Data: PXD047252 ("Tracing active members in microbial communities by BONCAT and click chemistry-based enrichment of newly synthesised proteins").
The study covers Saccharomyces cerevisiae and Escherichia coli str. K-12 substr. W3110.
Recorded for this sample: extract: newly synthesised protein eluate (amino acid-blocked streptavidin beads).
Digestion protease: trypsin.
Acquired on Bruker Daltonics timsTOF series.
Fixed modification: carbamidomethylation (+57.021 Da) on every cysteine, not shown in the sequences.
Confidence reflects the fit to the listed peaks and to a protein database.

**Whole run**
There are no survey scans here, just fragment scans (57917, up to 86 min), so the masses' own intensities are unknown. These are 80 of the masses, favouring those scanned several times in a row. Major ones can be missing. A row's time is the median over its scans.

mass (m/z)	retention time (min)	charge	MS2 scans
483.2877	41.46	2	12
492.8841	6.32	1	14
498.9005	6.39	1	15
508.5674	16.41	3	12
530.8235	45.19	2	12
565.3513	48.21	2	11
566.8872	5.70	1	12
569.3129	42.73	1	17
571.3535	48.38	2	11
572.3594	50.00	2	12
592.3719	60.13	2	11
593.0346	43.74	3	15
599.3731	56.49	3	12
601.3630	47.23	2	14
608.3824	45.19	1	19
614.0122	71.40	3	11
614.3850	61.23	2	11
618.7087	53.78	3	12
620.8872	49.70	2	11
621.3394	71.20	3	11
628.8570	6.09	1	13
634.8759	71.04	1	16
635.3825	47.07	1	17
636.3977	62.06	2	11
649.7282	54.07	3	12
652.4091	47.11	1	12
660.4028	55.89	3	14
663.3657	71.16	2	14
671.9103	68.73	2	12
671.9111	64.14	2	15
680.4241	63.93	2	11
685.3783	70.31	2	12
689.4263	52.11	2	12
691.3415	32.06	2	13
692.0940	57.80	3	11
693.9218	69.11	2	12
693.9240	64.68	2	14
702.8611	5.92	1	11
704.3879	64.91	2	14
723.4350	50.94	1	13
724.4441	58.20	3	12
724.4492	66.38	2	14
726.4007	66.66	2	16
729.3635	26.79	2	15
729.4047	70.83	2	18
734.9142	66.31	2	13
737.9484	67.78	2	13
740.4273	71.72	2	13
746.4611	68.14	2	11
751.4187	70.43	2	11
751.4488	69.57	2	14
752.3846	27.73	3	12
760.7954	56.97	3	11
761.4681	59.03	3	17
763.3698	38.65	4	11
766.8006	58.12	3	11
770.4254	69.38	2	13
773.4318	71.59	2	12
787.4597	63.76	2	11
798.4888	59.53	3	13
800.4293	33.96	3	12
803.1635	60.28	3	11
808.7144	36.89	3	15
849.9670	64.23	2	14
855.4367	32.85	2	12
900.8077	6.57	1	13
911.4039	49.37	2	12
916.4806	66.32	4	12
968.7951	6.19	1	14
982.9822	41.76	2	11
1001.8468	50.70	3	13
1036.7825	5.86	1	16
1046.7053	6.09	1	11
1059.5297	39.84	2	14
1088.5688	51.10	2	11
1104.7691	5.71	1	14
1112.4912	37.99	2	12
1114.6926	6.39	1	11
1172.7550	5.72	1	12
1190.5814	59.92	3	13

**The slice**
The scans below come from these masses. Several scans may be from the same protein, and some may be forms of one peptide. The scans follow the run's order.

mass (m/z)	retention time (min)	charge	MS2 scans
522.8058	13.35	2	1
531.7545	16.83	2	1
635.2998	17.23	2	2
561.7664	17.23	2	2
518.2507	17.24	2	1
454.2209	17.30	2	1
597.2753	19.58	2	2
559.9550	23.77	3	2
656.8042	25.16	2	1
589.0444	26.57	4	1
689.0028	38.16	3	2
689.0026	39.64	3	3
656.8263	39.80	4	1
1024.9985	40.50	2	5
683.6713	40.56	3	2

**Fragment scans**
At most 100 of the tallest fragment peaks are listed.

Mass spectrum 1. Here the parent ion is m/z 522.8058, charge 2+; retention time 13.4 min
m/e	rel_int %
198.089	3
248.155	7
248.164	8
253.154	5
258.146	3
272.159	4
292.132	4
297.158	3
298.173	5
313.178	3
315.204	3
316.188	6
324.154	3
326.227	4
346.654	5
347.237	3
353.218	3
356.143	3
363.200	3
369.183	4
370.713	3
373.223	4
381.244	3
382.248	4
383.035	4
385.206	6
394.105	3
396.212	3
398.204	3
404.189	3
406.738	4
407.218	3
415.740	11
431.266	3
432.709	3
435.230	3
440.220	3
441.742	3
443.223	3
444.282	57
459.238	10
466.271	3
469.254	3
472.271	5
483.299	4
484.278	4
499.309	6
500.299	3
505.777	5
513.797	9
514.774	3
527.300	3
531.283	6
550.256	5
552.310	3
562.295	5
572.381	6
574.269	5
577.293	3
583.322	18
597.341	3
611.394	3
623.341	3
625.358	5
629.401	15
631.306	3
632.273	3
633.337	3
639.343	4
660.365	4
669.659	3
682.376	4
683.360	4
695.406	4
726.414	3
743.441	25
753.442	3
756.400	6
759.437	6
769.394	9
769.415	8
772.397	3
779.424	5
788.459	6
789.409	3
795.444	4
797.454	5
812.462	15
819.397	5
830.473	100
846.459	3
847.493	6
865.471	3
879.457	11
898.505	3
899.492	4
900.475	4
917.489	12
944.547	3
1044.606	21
Sequence: TLSNGKPVTK, high, 95%
Protein: Malate synthase A (aceB, P08997)
Matched peaks: 248.164 = y2, 315.204 = y6²⁺, 382.248 = GKPV internal, 398.204 = b4-H2O, 406.738 = y8-H2O²⁺, 415.740 = y8²⁺, 444.282 = y4, 513.797 = precursor-H2O²⁺, 572.381 = y5, 583.322 = b6-H2O, 611.394 = y6-H2O, 629.401 = y6, 726.414 = y7-NH3, 743.441 = y7, 797.454 = b8, 812.462 = y8-H2O, 830.473 = y8, 898.505 = b9, 1044.606 = precursor

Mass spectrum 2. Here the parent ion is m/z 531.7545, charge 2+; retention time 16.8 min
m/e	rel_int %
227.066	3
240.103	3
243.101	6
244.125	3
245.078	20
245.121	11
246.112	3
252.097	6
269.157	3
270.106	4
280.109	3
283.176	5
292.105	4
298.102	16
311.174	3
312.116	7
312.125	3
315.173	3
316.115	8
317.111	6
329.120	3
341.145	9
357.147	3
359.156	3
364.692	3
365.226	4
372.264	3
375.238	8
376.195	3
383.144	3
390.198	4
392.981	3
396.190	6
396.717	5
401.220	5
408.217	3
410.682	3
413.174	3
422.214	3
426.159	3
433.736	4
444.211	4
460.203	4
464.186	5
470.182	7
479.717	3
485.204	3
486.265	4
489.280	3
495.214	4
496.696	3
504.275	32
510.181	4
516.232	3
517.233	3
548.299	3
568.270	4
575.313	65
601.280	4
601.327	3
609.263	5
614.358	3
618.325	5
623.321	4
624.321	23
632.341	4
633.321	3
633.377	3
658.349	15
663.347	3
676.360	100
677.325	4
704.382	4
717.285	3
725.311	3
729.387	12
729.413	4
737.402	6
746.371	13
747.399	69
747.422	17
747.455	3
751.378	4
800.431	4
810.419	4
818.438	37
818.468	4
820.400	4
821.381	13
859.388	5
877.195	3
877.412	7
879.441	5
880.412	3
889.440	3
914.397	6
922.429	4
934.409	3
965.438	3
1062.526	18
Sequence: EDAATAEISR, very high, 99%
Protein: Malate synthase A (aceB, P08997)
Matched peaks: 227.066 = b2-H2O, 245.078 = b2, 245.121 = y2-NH3, 298.102 = b3-H2O, 316.115 = b3, 359.156 = DAAT internal, 375.238 = y3, 470.182 = b5-H2O, 486.265 = y4-H2O, 504.275 = y4, 575.313 = y5, 658.349 = y6-H2O, 676.360 = y6, 729.387 = y7-H2O, 747.399 = y7, 800.431 = y8-H2O, 818.438 = y8

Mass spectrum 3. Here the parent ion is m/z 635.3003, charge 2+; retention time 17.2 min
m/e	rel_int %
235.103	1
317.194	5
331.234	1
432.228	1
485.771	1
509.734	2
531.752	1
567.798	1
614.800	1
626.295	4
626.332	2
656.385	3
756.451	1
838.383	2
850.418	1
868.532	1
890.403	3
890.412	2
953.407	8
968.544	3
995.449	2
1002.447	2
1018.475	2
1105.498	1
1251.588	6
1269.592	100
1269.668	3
Sequence: FSQGRFDDAAR, high, 90%
Protein: Malate synthase A (aceB, P08997)
Matched peaks: 235.103 = b2, 317.194 = y3, 432.228 = y4, 509.734 = y9-NH3²⁺, 626.295 = precursor-H2O²⁺, 838.383 = b7, 850.418 = y7, 890.412 = y8-NH3, 953.407 = b8, 1018.475 = y9-NH3, 1105.498 = y10-NH3, 1269.592 = precursor

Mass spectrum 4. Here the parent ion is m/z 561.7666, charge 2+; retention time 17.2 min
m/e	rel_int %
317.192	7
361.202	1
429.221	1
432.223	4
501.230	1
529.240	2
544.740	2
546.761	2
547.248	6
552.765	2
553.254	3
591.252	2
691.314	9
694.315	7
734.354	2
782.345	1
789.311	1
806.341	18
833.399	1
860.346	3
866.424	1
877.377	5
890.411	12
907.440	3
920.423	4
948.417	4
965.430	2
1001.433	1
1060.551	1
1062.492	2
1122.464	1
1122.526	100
Compared with scan 3, the neutral mass is about 147.07 Da lighter. The peaks in common include that scan's y3 and y4. Moved by the same mass: scan 3's b7 to 691.314 (b6 here), b8 to 806.341 (b7 here).
Sequence: SQGRFDDAAR, very high, 99%
Protein: Malate synthase A (aceB, P08997)
Matched peaks: 317.192 = y3, 429.221 = b4, 432.223 = y4, 529.240 = y5-H2O, 547.248 = y5, 552.765 = precursor-H2O²⁺, 553.254 = precursor-NH3²⁺, 691.314 = b6, 694.315 = y6, 789.311 = b7-NH3, 806.341 = b7, 833.399 = y7-NH3, 860.346 = b8-NH3, 877.377 = b8, 890.411 = y8-NH3, 907.440 = y8, 920.423 = a9, 948.417 = b9, 1122.526 = precursor

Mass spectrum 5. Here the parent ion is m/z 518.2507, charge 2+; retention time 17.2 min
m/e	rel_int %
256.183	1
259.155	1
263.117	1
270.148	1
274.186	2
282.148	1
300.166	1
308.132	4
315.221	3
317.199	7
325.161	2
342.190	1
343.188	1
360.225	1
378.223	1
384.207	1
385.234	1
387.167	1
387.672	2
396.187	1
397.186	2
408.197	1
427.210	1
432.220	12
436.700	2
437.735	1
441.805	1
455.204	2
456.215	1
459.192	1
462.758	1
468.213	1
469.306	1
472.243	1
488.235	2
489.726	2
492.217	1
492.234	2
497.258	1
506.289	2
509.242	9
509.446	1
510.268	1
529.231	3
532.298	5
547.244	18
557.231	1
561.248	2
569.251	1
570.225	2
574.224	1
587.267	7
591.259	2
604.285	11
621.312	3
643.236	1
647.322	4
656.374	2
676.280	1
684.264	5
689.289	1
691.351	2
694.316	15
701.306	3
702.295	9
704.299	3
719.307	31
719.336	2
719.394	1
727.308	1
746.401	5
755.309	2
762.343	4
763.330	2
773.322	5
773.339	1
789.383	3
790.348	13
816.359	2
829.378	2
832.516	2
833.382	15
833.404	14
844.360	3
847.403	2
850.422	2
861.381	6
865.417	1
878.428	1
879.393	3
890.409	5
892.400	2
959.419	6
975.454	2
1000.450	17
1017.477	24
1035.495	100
Relative to scan 4, this peptide measures about 87.03 Da lighter. The peaks in common include scan 4's y3, y4, y5 and y6. Shifted by that mass: scan 4's b4 to 342.190 (b3 here), b6 to 604.285 (b5 here), b7 to 719.307 (b6 here), b8 to 790.348 (b7 here), b9 to 861.381 (b8 here).
Sequence: QGRFDDAAR, very high, 99%
Protein: Malate synthase A (aceB, P08997)
Matched peaks: 300.166 = y3-NH3, 317.199 = y3, 325.161 = b3-NH3, 342.190 = b3, 387.167 = b7-NH3²⁺, 432.220 = y4, 509.242 = precursor-H2O²⁺, 529.231 = y5-H2O, 547.244 = y5, 587.267 = b5-NH3, 604.285 = b5, 694.316 = y6, 701.306 = b6-H2O, 702.295 = b6-NH3, 719.307 = b6, 773.322 = b7-NH3, 790.348 = b7, 833.382 = y7-NH3, 844.360 = b8-NH3, 850.422 = y7, 861.381 = b8, 890.409 = y8-NH3, 1035.495 = precursor

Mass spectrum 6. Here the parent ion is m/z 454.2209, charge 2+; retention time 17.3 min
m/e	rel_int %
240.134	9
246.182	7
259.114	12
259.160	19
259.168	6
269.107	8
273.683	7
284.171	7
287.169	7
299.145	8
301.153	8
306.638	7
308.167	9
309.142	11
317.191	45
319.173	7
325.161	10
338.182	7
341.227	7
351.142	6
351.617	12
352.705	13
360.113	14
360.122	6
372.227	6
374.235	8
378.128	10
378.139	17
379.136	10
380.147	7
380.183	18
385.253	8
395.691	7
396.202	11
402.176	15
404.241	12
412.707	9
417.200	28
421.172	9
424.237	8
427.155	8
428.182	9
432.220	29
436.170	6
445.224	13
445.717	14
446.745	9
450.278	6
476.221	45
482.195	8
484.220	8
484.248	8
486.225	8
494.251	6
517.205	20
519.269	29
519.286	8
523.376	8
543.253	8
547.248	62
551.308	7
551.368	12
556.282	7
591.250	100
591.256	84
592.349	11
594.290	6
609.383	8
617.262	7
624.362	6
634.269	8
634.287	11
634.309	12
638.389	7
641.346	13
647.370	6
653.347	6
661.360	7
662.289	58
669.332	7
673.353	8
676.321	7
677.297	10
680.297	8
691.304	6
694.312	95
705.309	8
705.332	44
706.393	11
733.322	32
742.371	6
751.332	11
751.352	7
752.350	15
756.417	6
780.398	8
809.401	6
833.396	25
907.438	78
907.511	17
Compared with scan 5, this peptide measures about 128.06 Da lighter. Recurring here: scan 5's y3, y4, y5 and y6. Moved by the same mass: scan 5's b5 to 476.221 (b4 here), b6 to 591.250 (b5 here), b7 to 662.289 (b6 here), b8 to 733.322 (b7 here).
Sequence: GRFDDAAR, very high, 99%
Protein: Malate synthase A (aceB, P08997)
Matched peaks: 317.191 = y3, 378.128 = FDD internal, 417.200 = y7-NH3²⁺, 432.220 = y4, 445.224 = precursor-H2O²⁺, 445.717 = precursor-NH3²⁺, 476.221 = b4, 547.248 = y5, 591.250 = b5, 634.287 = a6, 662.289 = b6, 677.297 = y6-NH3, 694.312 = y6, 705.332 = a7, 733.322 = b7, 833.396 = y7-NH3, 907.438 = precursor

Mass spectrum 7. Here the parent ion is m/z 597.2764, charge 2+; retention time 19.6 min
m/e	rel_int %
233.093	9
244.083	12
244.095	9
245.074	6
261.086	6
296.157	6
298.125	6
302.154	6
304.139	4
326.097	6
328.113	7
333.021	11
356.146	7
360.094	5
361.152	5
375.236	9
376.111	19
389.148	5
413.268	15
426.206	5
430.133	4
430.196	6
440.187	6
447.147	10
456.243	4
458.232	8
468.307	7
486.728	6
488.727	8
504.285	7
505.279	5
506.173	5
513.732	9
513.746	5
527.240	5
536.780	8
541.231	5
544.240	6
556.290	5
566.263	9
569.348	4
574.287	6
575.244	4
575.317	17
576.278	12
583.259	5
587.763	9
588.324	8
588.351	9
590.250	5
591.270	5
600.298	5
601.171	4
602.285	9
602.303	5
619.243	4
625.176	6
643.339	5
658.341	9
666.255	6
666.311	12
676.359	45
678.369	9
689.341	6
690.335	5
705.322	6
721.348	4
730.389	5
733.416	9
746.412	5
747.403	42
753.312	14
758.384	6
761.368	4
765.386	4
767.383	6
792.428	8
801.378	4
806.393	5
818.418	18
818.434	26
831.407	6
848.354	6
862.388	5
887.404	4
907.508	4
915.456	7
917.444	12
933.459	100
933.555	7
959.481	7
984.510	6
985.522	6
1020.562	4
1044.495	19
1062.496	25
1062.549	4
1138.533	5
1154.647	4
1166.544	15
Relative to scan 2, this peptide measures about 131.04 Da heavier. Recurring here: that scan's y3, y4, y5, y6, y7 and y8. Moved by the same mass: scan 2's b2 to 376.111 (b3 here).
Sequence: MEDAATAEISR, very high, 99%
Protein: Malate synthase A (aceB, P08997)
Matched peaks: 233.093 = a2, 261.086 = b2, 375.236 = y3, 376.111 = b3, 447.147 = b4, 458.232 = y9-H2O²⁺, 504.285 = y4, 575.317 = y5, 619.243 = b6, 658.341 = y6-H2O, 676.359 = y6, 747.403 = y7, 818.434 = y8, 915.456 = y9-H2O, 933.459 = y9, 1044.495 = y10-H2O, 1062.496 = y10

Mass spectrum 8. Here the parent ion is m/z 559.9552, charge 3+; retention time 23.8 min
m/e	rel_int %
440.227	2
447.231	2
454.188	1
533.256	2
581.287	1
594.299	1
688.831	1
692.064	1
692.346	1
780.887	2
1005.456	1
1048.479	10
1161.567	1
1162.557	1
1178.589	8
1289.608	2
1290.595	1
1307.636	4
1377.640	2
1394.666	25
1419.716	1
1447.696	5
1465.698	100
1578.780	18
Sequence: VIASELGEERFSQGR, very high, 99%
Protein: Malate synthase A (aceB, P08997)
Matched peaks: 440.227 = y7²⁺, 447.231 = y4, 533.256 = y9²⁺, 581.287 = y10-NH3²⁺, 594.299 = y5, 688.831 = y12-H2O²⁺, 780.887 = y14-H2O²⁺, 1048.479 = y9-NH3, 1161.567 = y10-NH3, 1178.589 = y10, 1289.608 = y11-H2O, 1290.595 = y11-NH3, 1307.636 = y11, 1377.640 = y12-NH3, 1394.666 = y12, 1447.696 = y13-H2O, 1465.698 = y13, 1578.780 = y14

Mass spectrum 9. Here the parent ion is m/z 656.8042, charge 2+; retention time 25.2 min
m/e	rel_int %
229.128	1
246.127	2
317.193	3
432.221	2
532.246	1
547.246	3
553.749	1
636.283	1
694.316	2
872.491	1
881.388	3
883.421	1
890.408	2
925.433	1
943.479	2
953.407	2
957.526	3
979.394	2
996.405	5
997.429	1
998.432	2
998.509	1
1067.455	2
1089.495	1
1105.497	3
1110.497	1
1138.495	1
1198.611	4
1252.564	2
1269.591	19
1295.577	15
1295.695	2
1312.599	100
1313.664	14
Sequence: [+43.0058]-FSQGRFDDAAR, low, 40%
Protein: Malate synthase A (aceB, P08997), if the peptide is right
Matched peaks: 229.128 = y2-NH3, 317.193 = y3, 432.221 = y4, 547.246 = y5, 694.316 = y6, 881.388 = b7, 890.408 = y8-NH3, 979.394 = b8-NH3, 996.405 = b8, 1067.455 = b9, 1105.497 = y10-NH3, 1110.497 = a10, 1138.495 = b10, 1312.599 = precursor

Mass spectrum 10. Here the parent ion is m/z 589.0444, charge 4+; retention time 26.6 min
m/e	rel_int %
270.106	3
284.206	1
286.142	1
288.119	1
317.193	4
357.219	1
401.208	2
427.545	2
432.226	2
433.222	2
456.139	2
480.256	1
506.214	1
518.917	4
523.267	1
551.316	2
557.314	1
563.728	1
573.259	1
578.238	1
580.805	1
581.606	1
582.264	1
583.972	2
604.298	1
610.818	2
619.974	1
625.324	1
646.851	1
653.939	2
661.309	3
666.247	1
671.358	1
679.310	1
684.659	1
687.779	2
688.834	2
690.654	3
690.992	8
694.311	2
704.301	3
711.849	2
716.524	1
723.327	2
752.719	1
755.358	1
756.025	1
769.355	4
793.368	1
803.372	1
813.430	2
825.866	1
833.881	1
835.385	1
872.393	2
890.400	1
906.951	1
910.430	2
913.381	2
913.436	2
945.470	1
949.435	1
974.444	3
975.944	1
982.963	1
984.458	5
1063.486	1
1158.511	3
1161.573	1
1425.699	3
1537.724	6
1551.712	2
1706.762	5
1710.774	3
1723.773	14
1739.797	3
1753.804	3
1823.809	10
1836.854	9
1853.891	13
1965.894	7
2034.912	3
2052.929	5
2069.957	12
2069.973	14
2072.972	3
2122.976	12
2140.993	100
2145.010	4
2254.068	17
Compared with scan 8, this peptide measures about 675.30 Da heavier. Moved by the same mass: that scan's y10 to 1853.891 (y16 here), y12 to 2069.957 (y18 here), y13 to 2140.993 (y19 here), y14 to 2254.068 (y20 here).
Sequence: VIASELGEERFSQGRFDDAAR, high, 90%
Protein: Malate synthase A (aceB, P08997)
Matched peaks: 270.106 = ASE-H2O internal, 288.119 = ASE internal, 317.193 = y3, 432.226 = y4, 518.917 = y13³⁺, 690.654 = y18³⁺, 690.992 = y18³⁺ isotope, 694.311 = y6, 769.355 = y13-NH3²⁺, 833.881 = y14-NH3²⁺, 890.400 = y8-NH3, 982.963 = y17-H2O²⁺, 1425.699 = y12, 1537.724 = y13-NH3, 1723.773 = y15-NH3, 1836.854 = y16-NH3, 1853.891 = y16, 1965.894 = y17-NH3, 2052.929 = y18-NH3, 2069.957 = y18, 2122.976 = y19-H2O, 2140.993 = y19, 2254.068 = y20

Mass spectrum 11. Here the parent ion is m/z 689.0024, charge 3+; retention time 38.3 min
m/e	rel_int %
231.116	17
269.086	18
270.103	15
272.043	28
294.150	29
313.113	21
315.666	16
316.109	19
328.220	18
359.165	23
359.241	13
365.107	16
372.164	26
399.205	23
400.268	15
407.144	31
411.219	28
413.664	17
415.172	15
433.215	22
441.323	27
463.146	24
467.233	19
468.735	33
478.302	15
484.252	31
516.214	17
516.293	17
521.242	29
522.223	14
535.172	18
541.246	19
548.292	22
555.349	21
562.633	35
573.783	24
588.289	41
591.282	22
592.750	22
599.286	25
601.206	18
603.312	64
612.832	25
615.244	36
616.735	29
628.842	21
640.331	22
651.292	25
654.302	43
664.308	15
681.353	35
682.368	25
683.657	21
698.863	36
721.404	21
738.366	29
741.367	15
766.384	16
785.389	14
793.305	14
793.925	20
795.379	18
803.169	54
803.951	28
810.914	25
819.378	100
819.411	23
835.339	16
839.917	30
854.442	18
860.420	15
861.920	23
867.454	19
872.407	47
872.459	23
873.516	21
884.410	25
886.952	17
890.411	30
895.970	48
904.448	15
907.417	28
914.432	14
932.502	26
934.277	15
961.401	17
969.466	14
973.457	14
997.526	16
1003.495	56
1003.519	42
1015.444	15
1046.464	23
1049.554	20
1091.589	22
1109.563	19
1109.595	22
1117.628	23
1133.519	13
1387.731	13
Sequence: QM[+15.9949]LGEEMKVIASELGEER, moderate, 65%; or QMLGEEM[+15.9949]KVIASELGEER, very low, 25%
The doubt is over which residue is modified.
Protein: Malate synthase A (aceB, P08997)
Matched peaks for the first candidate: 372.164 = b3-NH3, 588.289 = b10²⁺, 603.312 = y5, 681.353 = y12²⁺, 819.378 = y7, 835.339 = b7, 872.407 = y8-H2O, 886.952 = y16-NH3²⁺, 890.411 = y8, 1003.495 = y9

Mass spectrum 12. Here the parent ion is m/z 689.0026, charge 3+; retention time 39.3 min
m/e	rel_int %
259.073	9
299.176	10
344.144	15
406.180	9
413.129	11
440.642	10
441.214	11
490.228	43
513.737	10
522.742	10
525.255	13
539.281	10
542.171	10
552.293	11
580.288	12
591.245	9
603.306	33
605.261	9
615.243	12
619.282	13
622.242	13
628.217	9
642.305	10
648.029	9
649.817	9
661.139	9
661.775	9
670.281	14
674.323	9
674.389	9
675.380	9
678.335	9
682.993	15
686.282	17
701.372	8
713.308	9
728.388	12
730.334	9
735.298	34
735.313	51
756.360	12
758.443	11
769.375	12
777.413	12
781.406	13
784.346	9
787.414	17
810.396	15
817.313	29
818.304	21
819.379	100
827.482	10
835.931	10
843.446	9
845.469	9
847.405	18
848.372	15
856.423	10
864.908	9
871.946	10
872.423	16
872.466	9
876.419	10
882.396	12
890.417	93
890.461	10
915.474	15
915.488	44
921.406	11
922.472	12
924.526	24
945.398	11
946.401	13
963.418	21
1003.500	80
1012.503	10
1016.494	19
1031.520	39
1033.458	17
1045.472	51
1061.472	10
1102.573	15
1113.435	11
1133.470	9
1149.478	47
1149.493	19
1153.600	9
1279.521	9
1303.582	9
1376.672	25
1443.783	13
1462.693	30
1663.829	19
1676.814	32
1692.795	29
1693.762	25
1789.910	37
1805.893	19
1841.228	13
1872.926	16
Sequence: QM[+15.9949]LGEEMKVIASELGEER, very high, 98%
Protein: Malate synthase A (aceB, P08997)
Matched peaks: 259.073 = b2-NH3, 490.228 = y4, 522.742 = b9-H2O²⁺, 603.306 = y5, 682.993 = precursor-H2O³⁺, 686.282 = b6-H2O, 810.396 = y14²⁺, 817.313 = b7-H2O, 818.304 = b7-NH3, 819.379 = y7, 872.423 = y8-H2O, 890.417 = y8, 946.401 = b8-NH3, 963.418 = b8, 1003.500 = y9, 1045.472 = b9-NH3, 1102.573 = y10, 1462.693 = b13, 1676.814 = y15, 1789.910 = y16, 1872.926 = y17-CH4SO

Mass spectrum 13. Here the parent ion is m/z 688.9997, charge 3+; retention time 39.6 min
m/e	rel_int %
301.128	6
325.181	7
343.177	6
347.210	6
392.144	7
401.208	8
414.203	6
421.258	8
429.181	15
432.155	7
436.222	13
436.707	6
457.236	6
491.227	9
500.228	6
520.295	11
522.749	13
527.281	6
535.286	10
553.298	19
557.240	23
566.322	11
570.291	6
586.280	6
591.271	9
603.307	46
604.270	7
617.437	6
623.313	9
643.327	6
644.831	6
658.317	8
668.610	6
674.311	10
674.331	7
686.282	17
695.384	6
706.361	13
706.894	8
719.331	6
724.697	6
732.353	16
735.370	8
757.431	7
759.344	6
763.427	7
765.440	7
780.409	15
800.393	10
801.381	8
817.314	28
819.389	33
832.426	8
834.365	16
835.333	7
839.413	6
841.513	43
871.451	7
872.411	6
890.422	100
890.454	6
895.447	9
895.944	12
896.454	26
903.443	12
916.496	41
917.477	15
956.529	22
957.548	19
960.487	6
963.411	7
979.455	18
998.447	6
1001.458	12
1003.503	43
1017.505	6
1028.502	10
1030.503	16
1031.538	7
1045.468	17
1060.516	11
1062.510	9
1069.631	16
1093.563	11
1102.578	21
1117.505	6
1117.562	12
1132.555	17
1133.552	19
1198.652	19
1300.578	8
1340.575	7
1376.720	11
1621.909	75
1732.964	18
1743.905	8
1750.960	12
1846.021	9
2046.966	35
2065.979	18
The same precursor as scan 12 and at about the same time. Shared peaks include scan 12's b8, y5, y7, y8, y9 and y10.
Sequence: QM[+15.9949]LGEEMKVIASELGEER, high, 90%
Protein: Malate synthase A (aceB, P08997)
Matched peaks: 429.181 = b4-NH3, 436.707 = y8-H2O²⁺, 522.749 = b9-H2O²⁺, 557.240 = b5-H2O, 586.280 = y5-NH3, 603.307 = y5, 658.317 = b12-H2O²⁺, 686.282 = b6-H2O, 732.353 = y6, 801.381 = y7-H2O, 817.314 = b7-H2O, 819.389 = y7, 835.333 = b7, 872.411 = y8-H2O, 890.422 = y8, 895.447 = y16²⁺, 895.944 = y16²⁺ isotope, 896.454 = y16²⁺ 2nd isotope, 963.411 = b8, 1003.503 = y9, 1045.468 = b9-NH3, 1062.510 = b9, 1102.578 = y10

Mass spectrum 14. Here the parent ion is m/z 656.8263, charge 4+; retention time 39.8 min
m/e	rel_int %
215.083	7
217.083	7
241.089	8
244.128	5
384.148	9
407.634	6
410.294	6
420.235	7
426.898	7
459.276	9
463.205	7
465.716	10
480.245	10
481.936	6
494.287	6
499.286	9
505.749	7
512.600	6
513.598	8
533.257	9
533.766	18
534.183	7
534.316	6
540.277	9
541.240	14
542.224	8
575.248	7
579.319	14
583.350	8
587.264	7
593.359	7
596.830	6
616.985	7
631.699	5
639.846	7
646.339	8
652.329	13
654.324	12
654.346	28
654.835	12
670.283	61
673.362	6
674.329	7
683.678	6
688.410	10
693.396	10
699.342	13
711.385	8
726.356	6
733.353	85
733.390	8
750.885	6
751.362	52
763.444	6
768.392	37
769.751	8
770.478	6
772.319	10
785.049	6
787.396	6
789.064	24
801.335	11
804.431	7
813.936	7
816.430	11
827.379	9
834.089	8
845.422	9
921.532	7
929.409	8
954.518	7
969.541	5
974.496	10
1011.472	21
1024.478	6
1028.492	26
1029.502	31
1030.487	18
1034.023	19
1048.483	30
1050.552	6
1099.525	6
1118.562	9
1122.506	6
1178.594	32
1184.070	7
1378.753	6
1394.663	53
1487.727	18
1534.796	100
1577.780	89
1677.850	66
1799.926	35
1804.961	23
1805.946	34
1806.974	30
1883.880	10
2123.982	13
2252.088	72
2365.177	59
Compared with scan 8, this peptide measures about 946.43 Da heavier. Shared peaks include that scan's y9²⁺, y10 and y12.
Sequence: QMLGEEMKVIASELGEERFSQGR, high, 90%
Protein: Malate synthase A (aceB, P08997)
Matched peaks: 217.083 = SE internal, 533.257 = y9²⁺, 541.240 = b5-H2O, 542.224 = b5-NH3, 646.339 = y17³⁺, 654.324 = y11²⁺, 670.283 = b6-H2O, 733.353 = y13²⁺, 751.362 = y20³⁺, 789.064 = y21³⁺, 1028.492 = b9-H2O, 1029.502 = b9-H2O isotope, 1048.483 = y9-NH3, 1178.594 = y10, 1394.663 = y12, 1677.850 = y15, 1805.946 = y16, 2252.088 = y20, 2365.177 = y21

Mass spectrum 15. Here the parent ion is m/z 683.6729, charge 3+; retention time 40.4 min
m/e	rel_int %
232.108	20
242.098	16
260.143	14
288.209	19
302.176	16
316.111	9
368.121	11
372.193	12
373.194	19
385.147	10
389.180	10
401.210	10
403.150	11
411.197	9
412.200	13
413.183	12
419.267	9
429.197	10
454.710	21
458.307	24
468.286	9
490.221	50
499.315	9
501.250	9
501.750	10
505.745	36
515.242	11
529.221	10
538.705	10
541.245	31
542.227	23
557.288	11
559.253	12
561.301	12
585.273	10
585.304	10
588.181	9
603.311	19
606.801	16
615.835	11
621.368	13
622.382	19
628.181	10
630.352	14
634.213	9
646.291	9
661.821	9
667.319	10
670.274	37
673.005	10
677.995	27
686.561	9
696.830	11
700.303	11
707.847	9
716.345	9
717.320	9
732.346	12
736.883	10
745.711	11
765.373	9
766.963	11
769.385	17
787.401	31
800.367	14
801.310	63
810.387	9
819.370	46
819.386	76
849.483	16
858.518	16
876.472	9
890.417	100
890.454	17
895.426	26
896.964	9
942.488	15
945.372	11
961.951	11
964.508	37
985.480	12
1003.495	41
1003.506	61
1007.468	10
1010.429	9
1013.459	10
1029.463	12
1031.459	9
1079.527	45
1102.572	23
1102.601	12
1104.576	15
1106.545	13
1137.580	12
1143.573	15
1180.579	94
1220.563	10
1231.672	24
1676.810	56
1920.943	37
Against scan 13, this peptide measures about 15.98 Da lighter. The peaks in common include scan 13's y5, y6, y7, y8, y9 and y10.
Sequence: QMLGEEMKVIASELGEER, very high, 99%
Protein: Malate synthase A (aceB, P08997)
Matched peaks: 232.108 = a2, 242.098 = b2-H2O, 316.111 = GEE internal, 373.194 = b3, 412.200 = b4-H2O, 413.183 = b4-NH3, 429.197 = LGEE internal, 490.221 = y4, 515.242 = b9-NH3²⁺, 541.245 = b5-H2O, 542.227 = b5-NH3, 559.253 = b5, 585.304 = y5-H2O, 603.311 = y5, 606.801 = b11-H2O²⁺, 615.835 = y11²⁺, 670.274 = b6-H2O, 677.995 = precursor-NH3³⁺, 732.346 = y6, 736.883 = y13-H2O²⁺, 810.387 = y14²⁺, 819.386 = y7, 890.417 = y8, 985.480 = y9-H2O, 1003.506 = y9, 1029.463 = b9-NH3, 1102.572 = y10, 1676.810 = y15, 1920.943 = y17

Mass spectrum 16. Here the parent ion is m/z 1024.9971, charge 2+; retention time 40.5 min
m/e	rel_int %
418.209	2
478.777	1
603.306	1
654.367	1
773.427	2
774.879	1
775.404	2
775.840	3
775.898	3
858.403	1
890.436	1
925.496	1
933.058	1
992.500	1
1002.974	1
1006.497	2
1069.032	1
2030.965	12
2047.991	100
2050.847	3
Sequence: QMLGEEMKVIASELGEER, low, 60%
Protein: Malate synthase A (aceB, P08997), if the peptide is right
Matched peaks: 603.306 = y5, 890.436 = y8

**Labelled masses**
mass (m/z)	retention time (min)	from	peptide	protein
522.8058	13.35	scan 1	TLSNGKPVTK	aceB
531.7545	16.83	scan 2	EDAATAEISR	aceB
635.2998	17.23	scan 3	FSQGRFDDAAR	aceB
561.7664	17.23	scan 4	SQGRFDDAAR	aceB
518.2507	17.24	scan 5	QGRFDDAAR	aceB
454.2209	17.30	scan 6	GRFDDAAR	aceB
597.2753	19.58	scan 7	MEDAATAEISR	aceB
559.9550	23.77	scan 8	VIASELGEERFSQGR	aceB
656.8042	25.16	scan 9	[+43.0058]-FSQGRFDDAAR (only a guess)	aceB, if the peptide is right
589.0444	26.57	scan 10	VIASELGEERFSQGRFDDAAR	aceB
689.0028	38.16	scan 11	QM[+15.9949]LGEEMKVIASELGEER (site uncertain)	aceB
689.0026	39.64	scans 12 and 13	QM[+15.9949]LGEEMKVIASELGEER	aceB
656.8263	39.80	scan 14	QMLGEEMKVIASELGEERFSQGR	aceB
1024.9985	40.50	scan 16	QMLGEEMKVIASELGEER (uncertain)	aceB, if the peptide is right
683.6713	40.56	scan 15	QMLGEEMKVIASELGEER	aceB

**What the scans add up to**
- Scans 1, 2, 3, 4, 5, 6, 7, 8, 10, 11, 12, 13, 14 and 15: 11 peptides of Malate synthase A (aceB, P08997). These scans cover residues 445-455, 467-476 and 481-509 of its 533 residues. Scans 9 and 16 may belong here too.